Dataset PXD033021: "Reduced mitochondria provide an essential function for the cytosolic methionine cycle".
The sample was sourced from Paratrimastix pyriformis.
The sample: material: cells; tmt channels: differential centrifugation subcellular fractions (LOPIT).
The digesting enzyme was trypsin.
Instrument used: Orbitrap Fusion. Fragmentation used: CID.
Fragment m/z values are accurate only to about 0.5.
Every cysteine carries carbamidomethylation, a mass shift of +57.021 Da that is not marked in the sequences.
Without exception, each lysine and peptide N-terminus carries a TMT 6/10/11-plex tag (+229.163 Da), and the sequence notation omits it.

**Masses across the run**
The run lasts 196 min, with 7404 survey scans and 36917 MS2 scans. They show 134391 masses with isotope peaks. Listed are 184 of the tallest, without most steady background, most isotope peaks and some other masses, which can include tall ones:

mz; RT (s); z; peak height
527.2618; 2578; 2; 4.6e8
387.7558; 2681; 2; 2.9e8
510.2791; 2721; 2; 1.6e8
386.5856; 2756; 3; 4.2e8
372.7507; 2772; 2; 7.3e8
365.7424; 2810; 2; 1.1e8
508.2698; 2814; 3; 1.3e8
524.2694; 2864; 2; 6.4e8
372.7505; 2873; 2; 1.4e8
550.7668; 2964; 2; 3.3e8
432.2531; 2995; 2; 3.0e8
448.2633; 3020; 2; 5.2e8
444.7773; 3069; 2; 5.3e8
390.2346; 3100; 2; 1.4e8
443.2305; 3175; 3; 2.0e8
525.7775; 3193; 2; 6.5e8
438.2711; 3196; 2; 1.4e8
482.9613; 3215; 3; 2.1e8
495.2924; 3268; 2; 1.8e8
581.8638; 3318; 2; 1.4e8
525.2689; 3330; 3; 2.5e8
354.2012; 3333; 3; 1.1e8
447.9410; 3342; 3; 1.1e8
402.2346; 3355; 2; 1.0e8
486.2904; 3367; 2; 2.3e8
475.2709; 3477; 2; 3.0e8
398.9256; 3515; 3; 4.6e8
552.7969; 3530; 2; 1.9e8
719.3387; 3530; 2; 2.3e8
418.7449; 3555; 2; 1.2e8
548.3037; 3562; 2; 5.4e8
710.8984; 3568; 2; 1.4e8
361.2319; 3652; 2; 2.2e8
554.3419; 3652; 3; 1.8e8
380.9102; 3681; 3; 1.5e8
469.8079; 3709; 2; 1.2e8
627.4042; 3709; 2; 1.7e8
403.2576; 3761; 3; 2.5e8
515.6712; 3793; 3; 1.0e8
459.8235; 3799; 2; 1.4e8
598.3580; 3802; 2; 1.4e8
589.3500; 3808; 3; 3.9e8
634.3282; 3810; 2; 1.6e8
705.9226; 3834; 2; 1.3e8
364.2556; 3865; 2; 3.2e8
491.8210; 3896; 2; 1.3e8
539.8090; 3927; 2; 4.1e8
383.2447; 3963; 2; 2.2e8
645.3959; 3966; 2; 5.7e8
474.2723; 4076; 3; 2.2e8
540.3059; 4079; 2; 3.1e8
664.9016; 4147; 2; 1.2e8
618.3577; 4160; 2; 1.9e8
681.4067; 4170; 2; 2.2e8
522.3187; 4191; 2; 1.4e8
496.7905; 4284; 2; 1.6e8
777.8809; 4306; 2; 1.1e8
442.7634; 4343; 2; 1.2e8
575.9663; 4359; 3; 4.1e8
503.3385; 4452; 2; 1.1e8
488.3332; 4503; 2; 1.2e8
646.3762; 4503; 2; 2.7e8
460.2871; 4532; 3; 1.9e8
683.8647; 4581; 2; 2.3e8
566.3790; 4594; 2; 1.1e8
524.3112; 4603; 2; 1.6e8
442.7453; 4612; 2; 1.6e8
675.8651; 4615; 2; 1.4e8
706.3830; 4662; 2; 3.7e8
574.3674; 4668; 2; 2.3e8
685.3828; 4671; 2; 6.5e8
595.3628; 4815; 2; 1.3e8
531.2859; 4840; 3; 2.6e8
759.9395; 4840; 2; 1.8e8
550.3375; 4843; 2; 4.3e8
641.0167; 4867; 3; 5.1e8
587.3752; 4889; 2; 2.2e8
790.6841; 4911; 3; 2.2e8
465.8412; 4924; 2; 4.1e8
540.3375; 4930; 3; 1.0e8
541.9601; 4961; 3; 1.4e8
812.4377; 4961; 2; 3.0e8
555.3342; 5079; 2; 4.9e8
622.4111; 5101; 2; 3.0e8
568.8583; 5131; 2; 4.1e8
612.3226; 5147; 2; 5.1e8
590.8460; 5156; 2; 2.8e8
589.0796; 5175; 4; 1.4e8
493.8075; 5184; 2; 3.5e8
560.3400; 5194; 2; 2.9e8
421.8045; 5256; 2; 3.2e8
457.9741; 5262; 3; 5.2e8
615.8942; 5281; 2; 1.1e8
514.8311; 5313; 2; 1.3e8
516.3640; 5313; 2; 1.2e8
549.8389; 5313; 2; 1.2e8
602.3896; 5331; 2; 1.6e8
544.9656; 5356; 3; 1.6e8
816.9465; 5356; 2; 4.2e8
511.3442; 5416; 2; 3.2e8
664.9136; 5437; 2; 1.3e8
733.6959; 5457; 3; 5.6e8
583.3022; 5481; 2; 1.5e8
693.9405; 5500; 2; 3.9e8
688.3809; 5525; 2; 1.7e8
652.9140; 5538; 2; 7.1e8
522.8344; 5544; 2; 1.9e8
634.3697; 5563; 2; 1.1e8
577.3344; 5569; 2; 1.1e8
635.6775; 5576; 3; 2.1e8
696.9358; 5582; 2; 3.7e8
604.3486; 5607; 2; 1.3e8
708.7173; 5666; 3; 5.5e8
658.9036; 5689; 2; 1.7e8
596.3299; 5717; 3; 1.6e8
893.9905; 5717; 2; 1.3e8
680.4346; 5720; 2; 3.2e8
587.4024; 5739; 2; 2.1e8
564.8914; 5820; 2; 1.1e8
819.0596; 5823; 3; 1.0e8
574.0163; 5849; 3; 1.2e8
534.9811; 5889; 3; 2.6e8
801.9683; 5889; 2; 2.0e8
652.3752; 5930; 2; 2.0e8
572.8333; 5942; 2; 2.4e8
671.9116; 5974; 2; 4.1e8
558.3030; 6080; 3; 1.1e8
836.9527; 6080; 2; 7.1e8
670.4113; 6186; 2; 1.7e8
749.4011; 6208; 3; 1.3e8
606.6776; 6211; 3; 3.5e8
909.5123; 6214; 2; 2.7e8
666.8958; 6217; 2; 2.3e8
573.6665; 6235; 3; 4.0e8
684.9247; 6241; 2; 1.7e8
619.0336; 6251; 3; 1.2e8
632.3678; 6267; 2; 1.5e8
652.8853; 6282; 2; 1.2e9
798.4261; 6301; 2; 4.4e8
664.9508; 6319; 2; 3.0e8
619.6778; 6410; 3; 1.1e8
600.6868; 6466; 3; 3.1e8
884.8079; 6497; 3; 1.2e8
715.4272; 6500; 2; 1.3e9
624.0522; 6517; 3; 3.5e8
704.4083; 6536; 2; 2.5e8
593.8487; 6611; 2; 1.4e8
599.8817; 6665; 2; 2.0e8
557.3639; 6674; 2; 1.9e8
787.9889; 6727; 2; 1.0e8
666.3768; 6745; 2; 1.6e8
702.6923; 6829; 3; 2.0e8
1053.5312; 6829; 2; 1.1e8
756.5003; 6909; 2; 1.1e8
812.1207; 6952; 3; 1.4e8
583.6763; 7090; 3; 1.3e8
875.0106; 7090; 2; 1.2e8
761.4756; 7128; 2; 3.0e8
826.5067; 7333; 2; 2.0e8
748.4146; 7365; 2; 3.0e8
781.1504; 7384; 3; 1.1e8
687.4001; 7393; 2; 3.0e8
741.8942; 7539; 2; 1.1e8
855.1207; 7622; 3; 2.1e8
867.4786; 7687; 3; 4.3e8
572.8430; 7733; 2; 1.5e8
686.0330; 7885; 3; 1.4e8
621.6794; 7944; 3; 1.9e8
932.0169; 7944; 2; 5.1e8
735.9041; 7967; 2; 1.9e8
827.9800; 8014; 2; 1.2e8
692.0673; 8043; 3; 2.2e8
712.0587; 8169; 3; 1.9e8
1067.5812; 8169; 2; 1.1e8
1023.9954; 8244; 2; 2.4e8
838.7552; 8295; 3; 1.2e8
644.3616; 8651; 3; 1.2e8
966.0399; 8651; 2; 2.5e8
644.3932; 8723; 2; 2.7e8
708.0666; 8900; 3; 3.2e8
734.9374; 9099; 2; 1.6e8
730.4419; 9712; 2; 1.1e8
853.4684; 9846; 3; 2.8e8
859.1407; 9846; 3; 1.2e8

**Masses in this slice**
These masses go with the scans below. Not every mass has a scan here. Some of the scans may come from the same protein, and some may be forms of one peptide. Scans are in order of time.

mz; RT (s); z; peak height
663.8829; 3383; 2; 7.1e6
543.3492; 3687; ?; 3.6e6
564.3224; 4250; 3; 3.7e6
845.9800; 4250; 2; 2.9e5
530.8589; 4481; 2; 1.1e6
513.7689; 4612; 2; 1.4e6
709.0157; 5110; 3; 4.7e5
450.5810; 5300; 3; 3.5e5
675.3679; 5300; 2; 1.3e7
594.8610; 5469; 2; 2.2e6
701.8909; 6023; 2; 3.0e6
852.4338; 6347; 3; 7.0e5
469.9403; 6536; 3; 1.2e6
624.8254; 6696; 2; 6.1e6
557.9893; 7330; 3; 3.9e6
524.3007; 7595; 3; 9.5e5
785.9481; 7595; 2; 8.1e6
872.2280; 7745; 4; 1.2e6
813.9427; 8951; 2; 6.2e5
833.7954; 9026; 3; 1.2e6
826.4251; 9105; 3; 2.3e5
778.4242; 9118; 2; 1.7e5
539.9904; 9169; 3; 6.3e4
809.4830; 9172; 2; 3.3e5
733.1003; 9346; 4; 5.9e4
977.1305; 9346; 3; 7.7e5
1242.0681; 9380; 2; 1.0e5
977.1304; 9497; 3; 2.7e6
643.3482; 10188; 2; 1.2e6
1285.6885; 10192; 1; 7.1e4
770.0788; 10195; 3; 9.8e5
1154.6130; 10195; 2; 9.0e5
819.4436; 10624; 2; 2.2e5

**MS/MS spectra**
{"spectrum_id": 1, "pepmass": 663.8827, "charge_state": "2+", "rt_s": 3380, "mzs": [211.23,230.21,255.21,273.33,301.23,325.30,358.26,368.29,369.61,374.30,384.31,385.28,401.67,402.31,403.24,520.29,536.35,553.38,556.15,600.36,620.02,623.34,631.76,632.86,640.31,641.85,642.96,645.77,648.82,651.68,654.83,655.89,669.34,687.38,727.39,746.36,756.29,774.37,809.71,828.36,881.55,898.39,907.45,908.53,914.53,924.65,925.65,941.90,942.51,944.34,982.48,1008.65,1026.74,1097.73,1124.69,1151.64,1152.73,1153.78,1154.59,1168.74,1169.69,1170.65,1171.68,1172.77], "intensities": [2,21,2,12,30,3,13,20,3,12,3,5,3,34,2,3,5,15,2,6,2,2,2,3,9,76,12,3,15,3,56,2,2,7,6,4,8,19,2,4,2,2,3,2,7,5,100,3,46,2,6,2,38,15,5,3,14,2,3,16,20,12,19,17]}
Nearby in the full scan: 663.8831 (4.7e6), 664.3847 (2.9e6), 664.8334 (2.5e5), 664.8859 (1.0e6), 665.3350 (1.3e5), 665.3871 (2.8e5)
Ions assigned: 385.28 y3+ +PIR | 553.38 y5+ +PA | 640.31 y6+ +S | 727.39 y7+ +S | 925.65 y9+ +PT | 1026.74 y10+ +T | 301.23 b1+ +A | 402.31 b2+ +T | 600.36 b4+ +PT | 687.38 b5+ +S | 774.37 b6+ +S | 942.51 b8+ +PA | 1152.73 b10+ +PI | 368.29 y3-NH3+ | 536.35 y5-NH3+ | 623.34 y6-NH3+ | 907.45 y9-H2O+ | 1008.65 y10-H2O+ | 384.31 b2-H2O+ | 669.34 b5-H2O+ | 924.65 b8-H2O+ | 273.33 a1+ | 374.30 a2+ | 914.53 a8+ | 1124.69 a10+ | 654.83 precursor-H2O++ | 403.24 b2+ isotope | 1153.78 b10+ isotope
Proposed sequence: ATPTSSPAPIR (firm)
Protein: Alpha-1,4 glucan phosphorylase (PAPYR_3115, A0ABQ8UUU0)

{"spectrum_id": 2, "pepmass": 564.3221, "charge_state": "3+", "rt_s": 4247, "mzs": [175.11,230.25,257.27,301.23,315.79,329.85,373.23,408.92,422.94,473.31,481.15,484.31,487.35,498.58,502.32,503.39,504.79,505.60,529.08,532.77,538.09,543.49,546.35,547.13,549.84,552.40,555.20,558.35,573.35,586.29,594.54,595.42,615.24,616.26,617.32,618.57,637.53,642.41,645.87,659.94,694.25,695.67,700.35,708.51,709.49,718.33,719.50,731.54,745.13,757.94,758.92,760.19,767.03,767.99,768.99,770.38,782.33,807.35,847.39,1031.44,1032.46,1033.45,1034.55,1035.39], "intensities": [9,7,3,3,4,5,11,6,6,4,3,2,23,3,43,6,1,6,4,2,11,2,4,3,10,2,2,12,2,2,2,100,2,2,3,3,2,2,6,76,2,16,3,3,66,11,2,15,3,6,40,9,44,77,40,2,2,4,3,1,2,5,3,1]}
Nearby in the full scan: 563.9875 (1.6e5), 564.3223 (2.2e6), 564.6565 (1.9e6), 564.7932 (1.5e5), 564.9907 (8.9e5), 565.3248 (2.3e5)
Ions assigned: 175.11 y1+ +R | 373.23 y3+ +VV | 502.32 y4+ +E | 617.32 y5+ +D | 718.33 y6+ +T | 847.39 y7+ +E | 1033.45 y8+ +W | 695.67 y9++ +K | 301.23 b1+ +A | 329.85 b2++ +K | 422.94 b3++ +W | 487.35 b4++ +E | 538.09 b5++ +T | 595.42 b6++ +D | 659.94 b7++ +E | 709.49 b8++ +V | 758.92 b9++ +V | 558.35 precursor-H2O+++ | 503.39 y4+ isotope | 719.50 y6+ isotope | 1034.55 y8+ isotope
Proposed sequence: AKWETDEVVR (firm)
Protein: Alpha-1,4 glucan phosphorylase (PAPYR_3115, A0ABQ8UUU0)

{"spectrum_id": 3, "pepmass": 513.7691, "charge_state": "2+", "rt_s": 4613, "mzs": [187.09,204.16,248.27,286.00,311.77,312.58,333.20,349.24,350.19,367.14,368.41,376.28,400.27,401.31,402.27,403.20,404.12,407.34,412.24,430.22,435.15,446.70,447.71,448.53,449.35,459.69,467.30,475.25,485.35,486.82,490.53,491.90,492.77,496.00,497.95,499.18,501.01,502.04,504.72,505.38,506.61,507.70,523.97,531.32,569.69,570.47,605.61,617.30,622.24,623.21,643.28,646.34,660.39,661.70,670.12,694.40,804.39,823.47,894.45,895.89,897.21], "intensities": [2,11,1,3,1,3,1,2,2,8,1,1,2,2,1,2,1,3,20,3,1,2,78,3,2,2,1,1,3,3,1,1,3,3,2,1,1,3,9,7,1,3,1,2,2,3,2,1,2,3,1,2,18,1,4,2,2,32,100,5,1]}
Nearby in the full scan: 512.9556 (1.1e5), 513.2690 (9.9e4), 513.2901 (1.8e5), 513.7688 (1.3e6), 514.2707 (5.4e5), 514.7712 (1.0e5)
Ions assigned: 204.16 y2+ +AN | 367.14 y3+ +Y | 430.22 b2+ +SI | 531.32 b3+ +T | 660.39 b4+ +E | 823.47 b5+ +Y | 894.45 b6+ +A | 187.09 y2-NH3+ | 412.24 b2-H2O+ | 504.72 precursor-H2O++
Proposed sequence: SITEYAN (firm)
Protein: Alpha-1,4 glucan phosphorylase (PAPYR_3115, A0ABQ8UUU0)

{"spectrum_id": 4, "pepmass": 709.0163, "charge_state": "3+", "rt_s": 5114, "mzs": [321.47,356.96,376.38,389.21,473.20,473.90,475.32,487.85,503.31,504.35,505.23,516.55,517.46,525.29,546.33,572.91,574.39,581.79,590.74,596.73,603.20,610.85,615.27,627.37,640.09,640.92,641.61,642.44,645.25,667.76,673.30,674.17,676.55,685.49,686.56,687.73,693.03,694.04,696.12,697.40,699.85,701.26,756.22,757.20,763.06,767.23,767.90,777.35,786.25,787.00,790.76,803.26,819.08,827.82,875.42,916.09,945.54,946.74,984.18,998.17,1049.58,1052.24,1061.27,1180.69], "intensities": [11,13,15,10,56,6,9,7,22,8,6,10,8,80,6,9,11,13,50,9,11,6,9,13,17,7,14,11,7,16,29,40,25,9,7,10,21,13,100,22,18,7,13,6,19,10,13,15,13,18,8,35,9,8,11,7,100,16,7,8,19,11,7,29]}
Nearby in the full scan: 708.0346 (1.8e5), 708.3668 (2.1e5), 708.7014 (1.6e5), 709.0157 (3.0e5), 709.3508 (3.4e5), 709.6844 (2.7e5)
Ions assigned: 777.35 y7+ | 389.21 y7++ | 945.54 y9+ +PA | 473.20 y9++ | 667.76 y14++ | 1049.58 b9+ | 525.29 b9++ | 1180.69 b10+ +M | 590.74 b10++ | 516.55 b9-H2O++ | 581.79 b10-H2O++
Proposed sequence: FQQSAGSGGMPAPYSASPR (fair)
Protein: Alpha-1,4 glucan phosphorylase (PAPYR_3115, A0ABQ8UUU0), if the peptide is right

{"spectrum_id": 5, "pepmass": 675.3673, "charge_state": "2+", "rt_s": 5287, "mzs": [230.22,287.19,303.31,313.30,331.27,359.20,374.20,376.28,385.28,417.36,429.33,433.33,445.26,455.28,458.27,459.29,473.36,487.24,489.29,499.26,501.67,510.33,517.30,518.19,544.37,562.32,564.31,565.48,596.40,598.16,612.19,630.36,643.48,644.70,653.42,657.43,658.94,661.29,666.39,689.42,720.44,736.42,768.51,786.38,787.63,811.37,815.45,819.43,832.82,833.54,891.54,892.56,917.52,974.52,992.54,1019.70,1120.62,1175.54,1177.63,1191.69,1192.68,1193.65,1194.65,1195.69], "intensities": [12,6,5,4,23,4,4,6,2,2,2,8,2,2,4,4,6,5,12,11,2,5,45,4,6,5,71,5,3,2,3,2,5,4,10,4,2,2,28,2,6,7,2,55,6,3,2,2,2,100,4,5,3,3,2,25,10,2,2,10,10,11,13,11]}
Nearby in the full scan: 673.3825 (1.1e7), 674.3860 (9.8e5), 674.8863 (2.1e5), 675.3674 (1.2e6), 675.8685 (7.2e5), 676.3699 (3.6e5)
Ions assigned: 376.28 y1+ +K | 433.33 y2+ +G | 564.31 y3+ +M | 736.42 y5+ +GD | 833.54 y6+ +P | 1019.70 y7+ +W | 510.33 y7++ | 331.27 b1+ +T | 517.30 b2+ +W | 786.38 b5+ +PGD | 917.52 b6+ +M | 974.52 b7+ +G | 359.20 y1-NH3+ | 815.45 y6-H2O+ | 499.26 b2-H2O+ | 596.40 b3-H2O+ | 653.42 b4-H2O+ | 768.51 b5-H2O+ | 303.31 a1+ | 489.29 a2+ | 643.48 a4+ | 666.39 precursor-H2O++ | 518.19 b2+ isotope | 565.48 y3+ isotope
Proposed sequence: TWPGDMGK (good)
Protein: Alpha-1,4 glucan phosphorylase (PAPYR_3115, A0ABQ8UUU0)

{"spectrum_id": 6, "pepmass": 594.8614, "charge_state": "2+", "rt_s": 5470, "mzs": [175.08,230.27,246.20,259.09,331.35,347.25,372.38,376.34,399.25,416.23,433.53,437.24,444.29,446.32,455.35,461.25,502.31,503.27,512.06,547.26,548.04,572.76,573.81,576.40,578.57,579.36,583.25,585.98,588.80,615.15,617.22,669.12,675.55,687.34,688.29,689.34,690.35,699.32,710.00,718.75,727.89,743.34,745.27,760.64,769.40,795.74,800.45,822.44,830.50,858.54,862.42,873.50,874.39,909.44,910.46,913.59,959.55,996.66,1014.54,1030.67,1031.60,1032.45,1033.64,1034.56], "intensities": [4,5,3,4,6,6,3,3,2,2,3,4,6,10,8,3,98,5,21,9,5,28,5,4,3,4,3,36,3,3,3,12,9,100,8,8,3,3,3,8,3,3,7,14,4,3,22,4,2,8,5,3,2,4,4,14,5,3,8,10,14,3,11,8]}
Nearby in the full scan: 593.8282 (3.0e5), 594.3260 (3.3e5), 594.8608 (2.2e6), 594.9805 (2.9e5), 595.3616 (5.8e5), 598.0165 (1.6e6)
Ions assigned: 175.08 y1+ +R | 502.31 y4+ +IIT | 617.22 y5+ +D | 745.27 y6+ +Q | 858.54 y7+ +I | 331.35 b1+ +T | 444.29 b2+ +I | 687.34 b4+ +QD | 800.45 b5+ +I | 913.59 b6+ +I | 1014.54 b7+ +T | 259.09 y2-NH3+ | 996.66 b7-H2O+ | 416.23 a2+ | 585.98 precursor-H2O++ | 503.27 y4+ isotope | 688.29 b4+ isotope
Proposed sequence: TIQDIITR (firm)
Protein: Alpha-1,4 glucan phosphorylase (PAPYR_3115, A0ABQ8UUU0)

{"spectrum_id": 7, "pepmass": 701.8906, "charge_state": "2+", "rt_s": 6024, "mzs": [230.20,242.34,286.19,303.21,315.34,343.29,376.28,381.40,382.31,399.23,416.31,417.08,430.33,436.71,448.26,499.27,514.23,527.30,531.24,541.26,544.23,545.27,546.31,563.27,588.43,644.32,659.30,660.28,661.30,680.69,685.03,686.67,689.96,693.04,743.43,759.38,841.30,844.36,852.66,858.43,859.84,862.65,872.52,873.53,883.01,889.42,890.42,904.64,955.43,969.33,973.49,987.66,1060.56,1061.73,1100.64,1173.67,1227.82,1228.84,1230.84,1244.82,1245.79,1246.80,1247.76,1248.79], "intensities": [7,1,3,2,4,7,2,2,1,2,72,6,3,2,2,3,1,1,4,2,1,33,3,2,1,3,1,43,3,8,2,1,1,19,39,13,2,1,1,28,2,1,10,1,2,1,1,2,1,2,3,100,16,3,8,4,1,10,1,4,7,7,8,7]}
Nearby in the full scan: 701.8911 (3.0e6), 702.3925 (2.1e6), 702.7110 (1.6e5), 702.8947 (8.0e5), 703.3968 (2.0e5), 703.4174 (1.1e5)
Ions assigned: 303.21 y2+ +QR | 416.31 y3+ +I | 531.24 y4+ +D | 644.32 y5+ +I | 743.43 y6+ +V | 858.43 y7+ +D | 973.49 y8+ +D | 1060.56 y9+ +S | 343.29 b1+ +L | 430.33 b2+ +S | 545.27 b3+ +D | 660.28 b4+ +D | 759.38 b5+ +V | 872.52 b6+ +I | 987.66 b7+ +D | 1100.64 b8+ +I | 1228.84 b9+ +Q | 286.19 y2-NH3+ | 315.34 a1+ | 693.04 precursor-H2O++ | 546.31 b3+ isotope | 661.30 b4+ isotope | 873.53 b6+ isotope | 1061.73 y9+ isotope
Proposed sequence: LSDDVIDIQR (firm)
Protein: Alpha-1,4 glucan phosphorylase (PAPYR_3115, A0ABQ8UUU0)

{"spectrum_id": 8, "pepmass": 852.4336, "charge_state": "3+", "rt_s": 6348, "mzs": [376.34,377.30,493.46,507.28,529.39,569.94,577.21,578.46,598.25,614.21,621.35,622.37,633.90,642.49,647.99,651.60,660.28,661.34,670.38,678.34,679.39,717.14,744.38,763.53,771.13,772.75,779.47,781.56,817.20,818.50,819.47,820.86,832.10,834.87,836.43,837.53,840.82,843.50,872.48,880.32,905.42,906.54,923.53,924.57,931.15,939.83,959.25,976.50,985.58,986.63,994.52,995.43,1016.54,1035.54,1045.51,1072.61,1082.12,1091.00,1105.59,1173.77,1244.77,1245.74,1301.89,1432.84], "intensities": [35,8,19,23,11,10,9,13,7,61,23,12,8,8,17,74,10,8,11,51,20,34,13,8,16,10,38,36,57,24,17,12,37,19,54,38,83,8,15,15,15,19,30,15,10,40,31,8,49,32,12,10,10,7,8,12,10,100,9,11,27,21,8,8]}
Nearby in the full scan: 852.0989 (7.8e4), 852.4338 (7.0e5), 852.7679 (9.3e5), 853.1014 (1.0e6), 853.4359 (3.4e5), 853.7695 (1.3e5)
Ions assigned: 376.34 y1+ +K | 507.28 y2+ +M | 621.35 y3+ +N | 678.34 y4+ +G | 779.47 y5+ +T | 836.43 y6+ +G | 923.53 y7+ +S | 994.52 y8+ +A | 529.39 b3+ +ADI | 744.38 b5+ +SQ | 872.48 b6+ +Q | 985.58 b7+ +I | 493.46 b7++ | 1072.61 b8+ +S | 1173.77 b9+ +T | 1244.77 b10+ +A | 1301.89 b11+ +G | 651.60 b11++ | 1432.84 b12+ +M | 717.14 b12++ | 781.56 b13++ +E | 817.20 b14++ +A | 939.83 b17++ +SGT | 1091.00 b20++ +GNM | 818.50 y6-H2O+ | 905.42 y7-H2O+ | 976.50 y8-H2O+ | 1105.59 y9-H2O+ | 598.25 b4-H2O+ | 642.49 b11-H2O++ | 959.25 b18-H2O++ | 906.54 y16++ or y7-NH3+ | 377.30 y1+ isotope | 622.37 y3+ isotope | 679.39 y4+ isotope | 924.57 y7+ isotope | 986.63 b7+ isotope | 1245.74 b10+ isotope
Proposed sequence: ADISQQISTAGMEASGTGNMK (firm)
Protein: Alpha-1,4 glucan phosphorylase (PAPYR_3115, A0ABQ8UUU0)

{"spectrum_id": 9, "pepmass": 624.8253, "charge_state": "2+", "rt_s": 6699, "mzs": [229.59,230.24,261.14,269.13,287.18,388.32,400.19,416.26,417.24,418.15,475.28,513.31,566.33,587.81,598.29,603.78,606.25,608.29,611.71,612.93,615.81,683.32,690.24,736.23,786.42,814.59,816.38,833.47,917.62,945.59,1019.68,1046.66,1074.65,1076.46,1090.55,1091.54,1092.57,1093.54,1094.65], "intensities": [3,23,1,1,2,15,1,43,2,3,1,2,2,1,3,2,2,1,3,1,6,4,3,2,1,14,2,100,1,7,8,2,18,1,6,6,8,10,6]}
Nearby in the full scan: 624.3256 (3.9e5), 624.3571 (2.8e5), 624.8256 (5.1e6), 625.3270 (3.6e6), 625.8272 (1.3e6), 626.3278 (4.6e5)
Ions assigned: 833.47 y7+ | 416.26 b1+ +W | 814.59 b5+ | 945.59 b6+ +M | 1074.65 b7+ +E | 418.15 y3-NH3+ | 816.38 y7-NH3+ | 388.32 a1+ | 615.81 precursor-H2O++
Proposed sequence: WPIGMMER (firm)
Protein: Alpha-1,4 glucan phosphorylase (PAPYR_3115, A0ABQ8UUU0)

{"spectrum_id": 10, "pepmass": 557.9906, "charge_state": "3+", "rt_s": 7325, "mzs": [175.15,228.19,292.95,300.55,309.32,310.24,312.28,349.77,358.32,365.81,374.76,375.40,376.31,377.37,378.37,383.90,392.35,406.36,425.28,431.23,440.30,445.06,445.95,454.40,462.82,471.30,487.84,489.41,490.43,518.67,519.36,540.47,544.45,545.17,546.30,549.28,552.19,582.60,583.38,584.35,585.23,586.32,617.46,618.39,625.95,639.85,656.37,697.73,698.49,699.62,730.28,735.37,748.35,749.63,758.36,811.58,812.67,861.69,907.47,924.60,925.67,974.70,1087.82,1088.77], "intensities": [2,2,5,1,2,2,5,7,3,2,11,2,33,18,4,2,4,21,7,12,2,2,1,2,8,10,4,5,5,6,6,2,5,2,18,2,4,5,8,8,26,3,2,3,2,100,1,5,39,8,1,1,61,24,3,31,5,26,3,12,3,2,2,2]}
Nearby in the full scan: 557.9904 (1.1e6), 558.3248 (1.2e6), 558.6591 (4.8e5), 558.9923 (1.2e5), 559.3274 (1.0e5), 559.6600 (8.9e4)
Ions assigned: 175.15 y1+ +R | 312.28 y2+ +H | 425.28 y3+ +I | 585.23 y4+ +C | 748.35 y5+ +Y | 374.76 y5++ | 431.23 y6++ +L | 487.84 y7++ +I | 358.32 b1+ +Q | 471.30 b2+ +L | 698.49 b4+ +LN | 811.58 b5+ +I | 406.36 b5++ | 924.60 b6+ +L | 462.82 b6++ | 544.45 b7++ +Y | 749.63 b10++ +CIH | 586.32 y4+ isotope | 699.62 b4+ isotope | 812.67 b5+ isotope | 925.67 b6+ isotope
Proposed sequence: QLLNILYCIHR (firm)
Protein: Alpha-1,4 glucan phosphorylase (PAPYR_3115, A0ABQ8UUU0)

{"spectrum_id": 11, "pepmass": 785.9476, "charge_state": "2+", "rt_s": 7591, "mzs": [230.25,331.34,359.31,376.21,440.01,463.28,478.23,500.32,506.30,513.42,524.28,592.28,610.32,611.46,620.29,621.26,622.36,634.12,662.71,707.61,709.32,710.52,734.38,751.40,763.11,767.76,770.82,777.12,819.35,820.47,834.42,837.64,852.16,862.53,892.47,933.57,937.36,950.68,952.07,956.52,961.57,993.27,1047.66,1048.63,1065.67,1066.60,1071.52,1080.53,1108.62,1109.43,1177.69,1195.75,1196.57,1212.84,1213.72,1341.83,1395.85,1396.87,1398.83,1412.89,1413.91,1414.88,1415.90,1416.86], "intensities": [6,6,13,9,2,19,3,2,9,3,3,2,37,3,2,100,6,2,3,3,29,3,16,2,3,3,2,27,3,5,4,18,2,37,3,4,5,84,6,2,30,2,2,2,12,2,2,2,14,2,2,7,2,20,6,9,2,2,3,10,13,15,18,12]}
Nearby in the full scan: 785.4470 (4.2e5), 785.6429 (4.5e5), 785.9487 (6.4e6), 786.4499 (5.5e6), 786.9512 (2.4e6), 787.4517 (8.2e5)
Ions assigned: 376.21 y1+ +K | 463.28 y2+ +S | 610.32 y3+ +F | 709.32 y4+ +V | 837.64 y5+ +Q | 950.68 y6+ +L | 1065.67 y7+ +D | 1212.84 y8+ +F | 359.31 b1+ +E | 506.30 b2+ +F | 621.26 b3+ +D | 734.38 b4+ +L | 862.53 b5+ +Q | 961.57 b6+ +V | 1108.62 b7+ +F | 820.47 y5-NH3+ | 1047.66 y7-H2O+ | 1177.69 b8-H2O+ | 331.34 a1+ | 478.23 a2+ | 834.42 a5+ | 777.12 precursor-H2O++ | 611.46 y3+ isotope | 622.36 b3+ isotope | 1066.60 y7+ isotope | 1109.43 b7+ isotope | 1213.72 y8+ isotope
Proposed sequence: EFDLQVFSK (firm)
Protein: Alpha-1,4 glucan phosphorylase (PAPYR_3115, A0ABQ8UUU0)

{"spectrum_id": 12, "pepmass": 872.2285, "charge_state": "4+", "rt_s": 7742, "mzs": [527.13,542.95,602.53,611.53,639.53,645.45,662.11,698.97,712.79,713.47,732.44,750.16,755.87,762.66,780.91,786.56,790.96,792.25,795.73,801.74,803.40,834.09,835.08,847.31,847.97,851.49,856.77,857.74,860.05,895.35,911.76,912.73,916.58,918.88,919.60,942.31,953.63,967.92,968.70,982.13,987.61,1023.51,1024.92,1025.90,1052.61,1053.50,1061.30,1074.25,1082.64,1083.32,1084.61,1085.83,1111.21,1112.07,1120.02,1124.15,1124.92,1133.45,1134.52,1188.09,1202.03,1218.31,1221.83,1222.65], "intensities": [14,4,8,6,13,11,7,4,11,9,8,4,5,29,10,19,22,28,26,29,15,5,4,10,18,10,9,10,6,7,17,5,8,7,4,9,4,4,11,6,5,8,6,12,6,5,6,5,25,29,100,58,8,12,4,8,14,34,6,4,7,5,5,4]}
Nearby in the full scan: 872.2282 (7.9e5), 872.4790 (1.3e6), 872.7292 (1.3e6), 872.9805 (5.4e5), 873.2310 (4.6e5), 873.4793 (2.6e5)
Ions assigned: 645.45 y5+ | 732.44 y6+ +S | 803.40 y7+ +A | 916.58 y8+ +L | 987.61 y9+ +A | 1084.61 y10+ +P | 1221.83 y11+ +H | 982.13 y18++ | 1052.61 b8+ | 527.13 b8++ | 639.53 b10++ +PQ | 762.66 b12++ +FV | 790.96 b13++ +G | 911.76 b15++ +IQ | 1082.64 b18++ +LND | 1133.45 b19++ +T | 801.74 b20+++ +H | 857.74 b22+++ +PA | 1053.50 b8+ isotope | 1222.65 y11+ isotope
Proposed sequence: AGRPLSQLPQFVGIQLNDTHPALASPELMR (firm)
Protein: Alpha-1,4 glucan phosphorylase (PAPYR_3115, A0ABQ8UUU0)

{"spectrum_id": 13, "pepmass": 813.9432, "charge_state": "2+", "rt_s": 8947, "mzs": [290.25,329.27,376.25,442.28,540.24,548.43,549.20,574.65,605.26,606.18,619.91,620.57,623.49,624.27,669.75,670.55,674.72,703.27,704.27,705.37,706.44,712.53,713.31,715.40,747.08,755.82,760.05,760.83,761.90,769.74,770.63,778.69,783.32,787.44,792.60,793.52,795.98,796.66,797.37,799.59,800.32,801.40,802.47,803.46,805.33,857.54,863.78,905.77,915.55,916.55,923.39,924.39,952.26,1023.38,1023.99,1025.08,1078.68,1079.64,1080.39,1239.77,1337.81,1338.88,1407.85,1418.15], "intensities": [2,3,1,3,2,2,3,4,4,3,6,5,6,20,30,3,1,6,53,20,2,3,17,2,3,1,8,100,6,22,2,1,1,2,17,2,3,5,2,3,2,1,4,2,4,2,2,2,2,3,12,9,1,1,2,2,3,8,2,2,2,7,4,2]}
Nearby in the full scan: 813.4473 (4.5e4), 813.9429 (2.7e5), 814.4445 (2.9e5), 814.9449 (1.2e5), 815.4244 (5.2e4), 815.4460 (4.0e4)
Ions assigned: 549.20 y5+ | 923.39 y8+ +PNY | 442.28 b2+ +IV | 605.26 b3+ +Y | 704.27 b4+ +V | 915.55 b6+ +PN | 1078.68 b7+ +Y | 705.37 b4+ isotope | 924.39 y8+ isotope
Proposed sequence: IVYVPNYCVSLA (firm)
Protein: Alpha-1,4 glucan phosphorylase (PAPYR_3115, A0ABQ8UUU0)

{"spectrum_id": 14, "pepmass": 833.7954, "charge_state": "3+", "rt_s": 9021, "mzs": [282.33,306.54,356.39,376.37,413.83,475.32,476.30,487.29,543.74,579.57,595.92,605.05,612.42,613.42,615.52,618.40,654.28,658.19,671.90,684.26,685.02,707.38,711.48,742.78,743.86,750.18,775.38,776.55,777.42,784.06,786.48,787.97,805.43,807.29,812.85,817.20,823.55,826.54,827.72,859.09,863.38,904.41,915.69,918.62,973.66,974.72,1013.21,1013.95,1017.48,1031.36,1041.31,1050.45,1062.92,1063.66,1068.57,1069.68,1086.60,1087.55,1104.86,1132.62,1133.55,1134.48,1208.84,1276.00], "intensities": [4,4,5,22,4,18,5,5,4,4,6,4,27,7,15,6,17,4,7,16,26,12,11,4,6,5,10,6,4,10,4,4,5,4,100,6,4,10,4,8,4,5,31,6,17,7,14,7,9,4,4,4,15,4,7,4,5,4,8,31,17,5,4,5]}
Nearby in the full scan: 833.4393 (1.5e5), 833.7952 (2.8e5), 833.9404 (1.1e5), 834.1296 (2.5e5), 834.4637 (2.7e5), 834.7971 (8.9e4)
Ions assigned: 376.37 y1+ +K | 475.32 y2+ +V | 612.42 y3+ +H | 711.48 y4+ +V | 356.39 y4++ | 826.54 y5+ +D | 413.83 y5++ | 973.66 y6+ +F | 487.29 y6++ | 1086.60 y7+ +L | 684.26 y10++ +PLA | 775.38 b5+ | 904.41 b6+ +E | 1017.48 b7+ +I | 1132.62 b8+ +D | 615.52 b9++ +P | 671.90 b10++ +L | 707.38 b11++ +A | 1013.21 b16++ | 1062.92 b17++ +V | 476.30 y2+ isotope | 613.42 y3+ isotope | 827.72 y5+ isotope | 974.72 y6+ isotope | 1087.55 y7+ isotope | 1133.55 b8+ isotope
Proposed sequence: NNM[Oxidation]GIEIDPLALFDVHVK (firm)
Protein: Alpha-1,4 glucan phosphorylase (PAPYR_3115, A0ABQ8UUU0)

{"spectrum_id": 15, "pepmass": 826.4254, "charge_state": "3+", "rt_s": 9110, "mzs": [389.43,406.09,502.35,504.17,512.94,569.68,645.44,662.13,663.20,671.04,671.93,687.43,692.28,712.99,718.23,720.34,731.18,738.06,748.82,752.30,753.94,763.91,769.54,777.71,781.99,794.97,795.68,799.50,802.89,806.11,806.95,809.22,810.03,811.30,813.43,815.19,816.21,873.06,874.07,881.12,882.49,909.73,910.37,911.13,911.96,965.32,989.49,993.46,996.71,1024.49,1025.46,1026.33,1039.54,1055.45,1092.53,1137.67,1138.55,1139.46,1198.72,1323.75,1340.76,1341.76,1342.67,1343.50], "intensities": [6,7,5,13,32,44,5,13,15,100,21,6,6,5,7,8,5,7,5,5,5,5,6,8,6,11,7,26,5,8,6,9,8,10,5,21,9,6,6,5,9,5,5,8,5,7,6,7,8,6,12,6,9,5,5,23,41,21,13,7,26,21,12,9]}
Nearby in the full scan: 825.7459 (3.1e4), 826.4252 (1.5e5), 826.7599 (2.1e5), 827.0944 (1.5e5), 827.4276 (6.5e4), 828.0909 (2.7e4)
Ions assigned: 389.43 y3+ +TLR | 502.35 y4+ +L | 1039.54 y9+ | 1340.76 y12+ +PGF | 671.04 y12++ | 1024.49 b7+ | 512.94 b7++ | 1137.67 b8+ +I | 569.68 b8++ | 504.17 a3+ | 1341.76 y12+ isotope
Proposed sequence: ACAYDTLIPGFGTYN[Deamidated]TLTLR (fair)
Protein: Alpha-1,4 glucan phosphorylase (PAPYR_3115, A0ABQ8UUU0), if the peptide is right

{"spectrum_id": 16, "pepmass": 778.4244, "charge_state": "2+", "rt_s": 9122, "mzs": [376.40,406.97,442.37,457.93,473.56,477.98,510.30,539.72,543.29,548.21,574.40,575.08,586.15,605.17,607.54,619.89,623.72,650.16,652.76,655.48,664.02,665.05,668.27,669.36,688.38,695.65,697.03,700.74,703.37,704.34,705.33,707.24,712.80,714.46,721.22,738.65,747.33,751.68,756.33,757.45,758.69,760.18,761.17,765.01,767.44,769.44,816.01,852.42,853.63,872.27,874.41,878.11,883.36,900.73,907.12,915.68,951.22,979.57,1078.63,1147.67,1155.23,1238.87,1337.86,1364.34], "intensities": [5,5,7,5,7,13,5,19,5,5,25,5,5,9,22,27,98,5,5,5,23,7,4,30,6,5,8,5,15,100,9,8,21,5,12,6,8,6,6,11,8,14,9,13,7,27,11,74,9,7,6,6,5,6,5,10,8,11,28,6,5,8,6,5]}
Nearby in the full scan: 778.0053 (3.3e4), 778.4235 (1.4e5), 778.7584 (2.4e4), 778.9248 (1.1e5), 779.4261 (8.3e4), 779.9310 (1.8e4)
Relative to scan 13, the neutral mass is about 71.04 Da lighter. The peaks in common include that scan's b2+, b3+, b4+, b6+ and b7+. Shifted by that mass: scan 13's y5+ to 477.98 (y4+ here), y8+ to 852.42 (y7+ here).
Ions assigned: 477.98 y4+ | 852.42 y7+ +PNY | 951.22 y8+ +V | 442.37 b2+ +IV | 605.17 b3+ +Y | 704.34 b4+ +V | 915.68 b6+ +PN | 1078.63 b7+ +Y | 1337.86 b9+ +CV | 769.44 precursor-H2O++ | 705.33 b4+ isotope
Proposed sequence: IVYVPNYCVSL (firm)
Protein: Alpha-1,4 glucan phosphorylase (PAPYR_3115, A0ABQ8UUU0)

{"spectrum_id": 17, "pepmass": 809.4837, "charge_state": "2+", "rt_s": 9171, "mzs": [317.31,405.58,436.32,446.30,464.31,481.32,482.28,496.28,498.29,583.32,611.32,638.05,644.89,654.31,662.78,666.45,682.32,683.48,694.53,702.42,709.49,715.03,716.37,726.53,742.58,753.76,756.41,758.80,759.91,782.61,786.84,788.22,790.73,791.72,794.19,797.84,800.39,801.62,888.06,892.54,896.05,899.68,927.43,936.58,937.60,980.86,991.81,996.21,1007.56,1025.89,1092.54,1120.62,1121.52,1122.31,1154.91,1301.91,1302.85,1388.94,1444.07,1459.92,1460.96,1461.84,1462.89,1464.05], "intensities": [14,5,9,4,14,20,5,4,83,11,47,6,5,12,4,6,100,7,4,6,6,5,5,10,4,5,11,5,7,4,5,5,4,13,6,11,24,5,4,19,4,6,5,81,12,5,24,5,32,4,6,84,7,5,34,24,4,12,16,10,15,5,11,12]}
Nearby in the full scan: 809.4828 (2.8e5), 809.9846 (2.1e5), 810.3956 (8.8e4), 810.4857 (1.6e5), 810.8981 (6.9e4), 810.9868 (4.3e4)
Ions assigned: 498.29 y4+ | 726.53 y6+ +VE | 936.58 y8+ +PI | 1007.56 y9+ +A | 1154.91 y10+ +F | 1301.91 y11+ +F | 317.31 b1+ +S | 464.31 b2+ +F | 611.32 b3+ +F | 682.32 b4+ +A | 892.54 b6+ +PI | 991.81 b7+ +V | 1120.62 b8+ +E | 1444.07 b11+ +PLL | 481.32 y4-NH3+ | 709.49 y6-NH3+ | 446.30 b2-H2O+ | 436.32 a2+ | 583.32 a3+ | 654.31 a4+ | 800.39 precursor-H2O++ | 482.28 y4-NH3+ isotope | 683.48 b4+ isotope | 937.60 y8+ isotope | 1121.52 b8+ isotope
Proposed sequence: SFFAPIVEPLLR (firm)
Protein: Alpha-1,4 glucan phosphorylase (PAPYR_3115, A0ABQ8UUU0)

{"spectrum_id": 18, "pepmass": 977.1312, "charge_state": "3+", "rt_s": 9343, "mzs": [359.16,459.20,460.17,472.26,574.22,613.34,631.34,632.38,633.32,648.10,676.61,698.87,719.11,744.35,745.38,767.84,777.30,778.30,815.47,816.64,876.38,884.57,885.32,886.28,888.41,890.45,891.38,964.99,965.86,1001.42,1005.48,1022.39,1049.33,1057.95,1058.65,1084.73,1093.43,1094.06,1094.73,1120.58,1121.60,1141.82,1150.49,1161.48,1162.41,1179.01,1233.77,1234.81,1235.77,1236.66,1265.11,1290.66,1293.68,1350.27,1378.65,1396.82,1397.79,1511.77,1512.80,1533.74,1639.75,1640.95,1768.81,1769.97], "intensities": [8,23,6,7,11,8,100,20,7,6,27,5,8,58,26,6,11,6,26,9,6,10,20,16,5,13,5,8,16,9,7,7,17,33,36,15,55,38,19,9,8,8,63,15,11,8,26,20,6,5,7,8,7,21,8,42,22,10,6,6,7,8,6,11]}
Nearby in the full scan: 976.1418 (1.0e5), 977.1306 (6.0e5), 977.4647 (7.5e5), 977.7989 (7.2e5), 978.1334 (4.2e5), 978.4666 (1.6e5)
Ions assigned: 459.20 y5+ | 574.22 y6+ +N[Deamidated] | 631.34 y7+ +G | 744.35 y8+ +L | 815.47 y9+ +A | 1001.42 y11+ +DA | 1161.48 y12+ +C | 1290.66 y13+ +E | 1533.74 y15+ +DQ | 359.16 b1+ +E | 472.26 b2+ +L | 676.61 b4+ +GF | 777.30 b5+ +T | 890.45 b6+ +L | 1005.48 b7+ +D | 1120.58 b8+ +D | 1233.77 b9+ +L | 1396.82 b10+ +Y | 698.87 b10++ | 1511.77 b11+ +D | 1639.75 b12+ +Q | 1768.81 b13+ +E | 885.32 b13++ | 964.99 b14++ +C | 1022.39 b15++ +D | 1057.95 b16++ +A | 1093.43 b17++ +A | 1150.49 b18++ +L | 1179.01 b19++ +G | 613.34 y7-H2O+ | 1084.73 b17-H2O++ | 460.17 y5+ isotope | 632.38 y7+ isotope | 745.38 y8+ isotope | 778.30 b5+ isotope | 816.64 y9+ isotope | 891.38 b6+ isotope | 1121.60 b8+ isotope | 1162.41 y12+ isotope | 1234.81 b9+ isotope | 1397.79 b10+ isotope | 1512.80 b11+ isotope
Proposed sequence: ELGFTLDDLYDQECDAALGN[Deamidated]GGLGR (good)
Protein: Alpha-1,4 glucan phosphorylase (PAPYR_3115, A0ABQ8UUU0)

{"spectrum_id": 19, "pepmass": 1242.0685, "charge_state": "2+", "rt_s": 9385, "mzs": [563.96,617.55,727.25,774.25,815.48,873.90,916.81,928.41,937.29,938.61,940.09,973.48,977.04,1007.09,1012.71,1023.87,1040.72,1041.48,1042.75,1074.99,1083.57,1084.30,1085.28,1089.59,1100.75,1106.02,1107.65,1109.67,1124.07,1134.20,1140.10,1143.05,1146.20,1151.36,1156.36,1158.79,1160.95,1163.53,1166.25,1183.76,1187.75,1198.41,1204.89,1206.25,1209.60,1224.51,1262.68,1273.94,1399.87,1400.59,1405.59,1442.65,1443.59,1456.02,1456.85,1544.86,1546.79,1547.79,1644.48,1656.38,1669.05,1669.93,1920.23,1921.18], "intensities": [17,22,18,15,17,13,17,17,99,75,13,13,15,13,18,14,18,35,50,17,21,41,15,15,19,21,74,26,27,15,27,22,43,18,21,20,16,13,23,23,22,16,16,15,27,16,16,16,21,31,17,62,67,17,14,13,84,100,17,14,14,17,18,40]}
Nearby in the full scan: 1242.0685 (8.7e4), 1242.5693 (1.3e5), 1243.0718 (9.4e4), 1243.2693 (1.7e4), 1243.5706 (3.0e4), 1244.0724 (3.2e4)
Ions assigned: 563.96 y4+ | 727.25 y5+ +Y | 937.29 y7+ +PL | 1084.30 y8+ +F | 1442.65 y11+ +NED | 815.48 b5+ | 928.41 b6+ +L | 1041.48 b7+ +I | 1546.79 b11+ | 1085.28 y8+ isotope | 1443.59 y11+ isotope | 1547.79 b11+ isotope
Proposed sequence: GSDYYLINEDFPLYQECQ (tentative)
Protein: Alpha-1,4 glucan phosphorylase (PAPYR_3115, A0ABQ8UUU0), if the peptide is right

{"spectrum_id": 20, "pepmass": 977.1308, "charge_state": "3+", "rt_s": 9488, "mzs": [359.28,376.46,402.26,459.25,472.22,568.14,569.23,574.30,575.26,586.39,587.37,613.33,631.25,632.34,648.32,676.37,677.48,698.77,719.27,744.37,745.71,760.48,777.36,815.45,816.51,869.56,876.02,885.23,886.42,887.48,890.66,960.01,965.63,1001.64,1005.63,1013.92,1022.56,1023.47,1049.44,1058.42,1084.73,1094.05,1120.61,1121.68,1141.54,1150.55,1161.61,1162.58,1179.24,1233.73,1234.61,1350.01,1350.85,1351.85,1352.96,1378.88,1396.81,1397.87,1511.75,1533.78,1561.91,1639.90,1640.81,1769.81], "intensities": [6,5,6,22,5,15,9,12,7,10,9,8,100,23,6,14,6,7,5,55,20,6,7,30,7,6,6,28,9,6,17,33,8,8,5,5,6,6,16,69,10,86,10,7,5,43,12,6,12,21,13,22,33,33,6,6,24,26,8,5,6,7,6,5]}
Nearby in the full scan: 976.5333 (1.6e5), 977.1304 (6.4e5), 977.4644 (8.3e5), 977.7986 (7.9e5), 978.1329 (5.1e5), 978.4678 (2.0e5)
Same precursor as scan 18, but 2 min later. Recurring here: that scan's y5+, y6+, y7+, y8+, y9+, y11+, y12+ and y15+.
Ions assigned: 402.26 y4+ | 459.25 y5+ +G | 574.30 y6+ +N[Deamidated] | 631.25 y7+ +G | 744.37 y8+ +L | 815.45 y9+ +A | 1001.64 y11+ +DA | 1161.61 y12+ +C | 1533.78 y15+ +DQE | 359.28 b1+ +E | 472.22 b2+ +L | 676.37 b4+ +GF | 777.36 b5+ +T | 890.66 b6+ +L | 1005.63 b7+ +D | 1120.61 b8+ +D | 1233.73 b9+ +L | 1396.81 b10+ +Y | 1511.75 b11+ +D | 1639.90 b12+ +Q | 885.23 b13++ +E | 1022.56 b15++ +CD | 1058.42 b16++ +A | 1350.01 b23++ | 613.33 y7-H2O+ | 869.56 y10-NH3+ | 876.02 b13-H2O++ | 1084.73 b17-H2O++ | 1049.44 b16-H2O++ or b16-NH3++ | 632.34 y7+ isotope | 677.48 b4+ isotope | 816.51 y9+ isotope | 1121.68 b8+ isotope | 1162.58 y12+ isotope | 1234.61 b9+ isotope | 1397.87 b10+ isotope | 1640.81 b12+ isotope
Proposed sequence: ELGFTLDDLYDQECDAALGN[Deamidated]GGLGR (firm)
Protein: Alpha-1,4 glucan phosphorylase (PAPYR_3115, A0ABQ8UUU0)

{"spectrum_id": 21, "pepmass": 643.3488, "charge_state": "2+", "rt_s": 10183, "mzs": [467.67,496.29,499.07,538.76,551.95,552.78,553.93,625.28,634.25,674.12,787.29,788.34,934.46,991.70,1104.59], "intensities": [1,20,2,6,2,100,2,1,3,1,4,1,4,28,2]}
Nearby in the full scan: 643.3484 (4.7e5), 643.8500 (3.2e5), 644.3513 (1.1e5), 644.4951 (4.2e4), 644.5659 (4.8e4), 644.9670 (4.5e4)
Ions assigned: 787.29 b5+ | 934.46 b6+ +F | 991.70 b7+ +G | 1104.59 b8+ +I | 634.25 precursor-H2O++ | 788.34 b5+ isotope
Proposed sequence: DTIDIFGIY (firm)
Protein: Alpha-1,4 glucan phosphorylase (PAPYR_3115, A0ABQ8UUU0)

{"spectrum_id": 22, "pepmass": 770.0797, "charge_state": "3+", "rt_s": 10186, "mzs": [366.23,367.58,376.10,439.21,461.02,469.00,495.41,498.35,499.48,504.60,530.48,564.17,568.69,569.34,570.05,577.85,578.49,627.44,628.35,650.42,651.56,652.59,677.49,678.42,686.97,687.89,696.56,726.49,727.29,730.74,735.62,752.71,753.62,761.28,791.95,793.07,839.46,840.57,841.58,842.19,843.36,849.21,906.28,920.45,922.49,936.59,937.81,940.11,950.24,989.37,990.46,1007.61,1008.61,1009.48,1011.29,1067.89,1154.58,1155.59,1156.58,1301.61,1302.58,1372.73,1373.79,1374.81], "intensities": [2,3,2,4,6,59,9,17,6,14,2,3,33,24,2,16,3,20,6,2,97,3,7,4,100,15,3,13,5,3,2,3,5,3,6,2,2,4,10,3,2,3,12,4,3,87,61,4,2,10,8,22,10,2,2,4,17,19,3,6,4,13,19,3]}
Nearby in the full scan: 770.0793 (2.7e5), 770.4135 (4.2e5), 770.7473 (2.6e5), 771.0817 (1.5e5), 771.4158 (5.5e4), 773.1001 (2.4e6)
Compared with scan 17, the neutral mass is about 690.26 Da heavier. Recurring here: scan 17's y4+, y6+, y8+ and y9+. Moved by the same mass: scan 17's b2+ to 1154.58 (b9+ here), b3+ to 1301.61 (b10+ here), b4+ to 1372.73 (b11+ here).
Ions assigned: 498.35 y4+ | 627.44 y5+ +E | 726.49 y6+ +V | 936.59 y8+ +PI | 469.00 y8++ | 1007.61 y9+ +A | 504.60 y9++ | 677.49 b4+ | 920.45 b7+ +GDA | 1154.58 b9+ +SF | 1301.61 b10+ +F | 1372.73 b11+ +A | 686.97 b11++ | 791.95 b13++ +PI | 841.58 b14++ +V | 906.28 b15++ +E | 495.41 y9-H2O++ or b8-H2O++ | 568.69 b9-H2O++ or y10-H2O++ | 577.85 y10++ or b9++ | 651.56 y11++ or b10++ | 499.48 y4+ isotope | 628.35 y5+ isotope | 678.42 b4+ isotope | 1008.61 y9+ isotope | 1302.58 b10+ isotope
Proposed sequence: EGNFGDASFFAPIVEPLLR (firm)
Protein: Alpha-1,4 glucan phosphorylase (PAPYR_3115, A0ABQ8UUU0)

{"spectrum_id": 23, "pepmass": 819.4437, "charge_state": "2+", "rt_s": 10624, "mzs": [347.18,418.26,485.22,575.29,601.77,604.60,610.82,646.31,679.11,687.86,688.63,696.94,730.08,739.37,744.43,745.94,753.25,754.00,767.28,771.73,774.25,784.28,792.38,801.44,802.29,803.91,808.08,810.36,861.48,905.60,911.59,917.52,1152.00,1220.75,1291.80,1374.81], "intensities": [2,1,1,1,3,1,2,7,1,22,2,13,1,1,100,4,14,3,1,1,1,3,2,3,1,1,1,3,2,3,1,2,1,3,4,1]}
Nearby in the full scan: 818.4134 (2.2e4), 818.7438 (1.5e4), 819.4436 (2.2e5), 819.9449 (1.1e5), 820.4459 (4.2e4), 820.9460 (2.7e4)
Ions assigned: 347.18 y3+ +TLN | 418.26 y4+ +A | 905.60 b6+ | 1220.75 b9+ +DSL | 1291.80 b10+ +A | 810.36 precursor-H2O++
Proposed sequence: LAACFIDSLATLN (good)
Protein: Alpha-1,4 glucan phosphorylase (PAPYR_3115, A0ABQ8UUU0)

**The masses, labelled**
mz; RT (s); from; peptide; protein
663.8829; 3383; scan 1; ATPTSSPAPIR; Alpha-1,4 glucan phosphorylase (A0ABQ8UUU0)
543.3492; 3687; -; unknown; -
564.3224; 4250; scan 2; AKWETDEVVR; Alpha-1,4 glucan phosphorylase (A0ABQ8UUU0)
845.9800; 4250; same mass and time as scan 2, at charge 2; AKWETDEVVR; Alpha-1,4 glucan phosphorylase (A0ABQ8UUU0)
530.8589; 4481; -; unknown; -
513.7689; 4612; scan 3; SITEYAN; Alpha-1,4 glucan phosphorylase (A0ABQ8UUU0)
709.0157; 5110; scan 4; FQQSAGSGGMPAPYSASPR (uncertain); Alpha-1,4 glucan phosphorylase (A0ABQ8UUU0), if the peptide is right
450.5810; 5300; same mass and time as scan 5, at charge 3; TWPGDMGK; Alpha-1,4 glucan phosphorylase (A0ABQ8UUU0)
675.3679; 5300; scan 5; TWPGDMGK; Alpha-1,4 glucan phosphorylase (A0ABQ8UUU0)
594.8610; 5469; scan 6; TIQDIITR; Alpha-1,4 glucan phosphorylase (A0ABQ8UUU0)
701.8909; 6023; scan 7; LSDDVIDIQR; Alpha-1,4 glucan phosphorylase (A0ABQ8UUU0)
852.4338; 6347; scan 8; ADISQQISTAGMEASGTGNMK; Alpha-1,4 glucan phosphorylase (A0ABQ8UUU0)
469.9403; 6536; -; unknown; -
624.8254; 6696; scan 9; WPIGMMER; Alpha-1,4 glucan phosphorylase (A0ABQ8UUU0)
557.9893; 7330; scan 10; QLLNILYCIHR; Alpha-1,4 glucan phosphorylase (A0ABQ8UUU0)
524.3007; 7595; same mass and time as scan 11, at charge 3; EFDLQVFSK; Alpha-1,4 glucan phosphorylase (A0ABQ8UUU0)
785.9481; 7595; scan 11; EFDLQVFSK; Alpha-1,4 glucan phosphorylase (A0ABQ8UUU0)
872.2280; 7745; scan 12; AGRPLSQLPQFVGIQLNDTHPALASPELMR; Alpha-1,4 glucan phosphorylase (A0ABQ8UUU0)
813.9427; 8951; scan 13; IVYVPNYCVSLA; Alpha-1,4 glucan phosphorylase (A0ABQ8UUU0)
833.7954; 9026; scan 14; NNM[Oxidation]GIEIDPLALFDVHVK; Alpha-1,4 glucan phosphorylase (A0ABQ8UUU0)
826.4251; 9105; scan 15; ACAYDTLIPGFGTYN[Deamidated]TLTLR (uncertain); Alpha-1,4 glucan phosphorylase (A0ABQ8UUU0), if the peptide is right
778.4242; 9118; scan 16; IVYVPNYCVSL; Alpha-1,4 glucan phosphorylase (A0ABQ8UUU0)
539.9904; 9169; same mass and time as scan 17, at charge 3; SFFAPIVEPLLR; Alpha-1,4 glucan phosphorylase (A0ABQ8UUU0)
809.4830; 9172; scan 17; SFFAPIVEPLLR; Alpha-1,4 glucan phosphorylase (A0ABQ8UUU0)
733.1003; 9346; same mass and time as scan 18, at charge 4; ELGFTLDDLYDQECDAALGN[Deamidated]GGLGR; Alpha-1,4 glucan phosphorylase (A0ABQ8UUU0)
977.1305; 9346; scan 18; ELGFTLDDLYDQECDAALGN[Deamidated]GGLGR; Alpha-1,4 glucan phosphorylase (A0ABQ8UUU0)
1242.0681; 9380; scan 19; GSDYYLINEDFPLYQECQ (uncertain); Alpha-1,4 glucan phosphorylase (A0ABQ8UUU0), if the peptide is right
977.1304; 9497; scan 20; ELGFTLDDLYDQECDAALGN[Deamidated]GGLGR; Alpha-1,4 glucan phosphorylase (A0ABQ8UUU0)
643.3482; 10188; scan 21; DTIDIFGIY; Alpha-1,4 glucan phosphorylase (A0ABQ8UUU0)
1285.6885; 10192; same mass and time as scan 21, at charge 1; DTIDIFGIY; Alpha-1,4 glucan phosphorylase (A0ABQ8UUU0)
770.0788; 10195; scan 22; EGNFGDASFFAPIVEPLLR; Alpha-1,4 glucan phosphorylase (A0ABQ8UUU0)
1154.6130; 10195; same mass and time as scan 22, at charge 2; EGNFGDASFFAPIVEPLLR; Alpha-1,4 glucan phosphorylase (A0ABQ8UUU0)
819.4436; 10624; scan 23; LAACFIDSLATLN; Alpha-1,4 glucan phosphorylase (A0ABQ8UUU0)

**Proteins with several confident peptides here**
- Scans 1, 2, 3, 5, 6, 7, 8, 9, 10, 11, 12, 13, 14, 16, 17, 18, 20, 21, 22 and 23: 19 peptides of Alpha-1,4 glucan phosphorylase (PAPYR_3115, A0ABQ8UUU0). These scans cover residues 16-26, 74-83, 98-106, 168-205, 273-282, 311-319, 363-370, 374-403, 439-446, 470-477, 606-623, 631-641, 700-711, 718-738, 785-803 and 855-861 of its 891 residues. Scans 4, 15 and 19 may belong here too.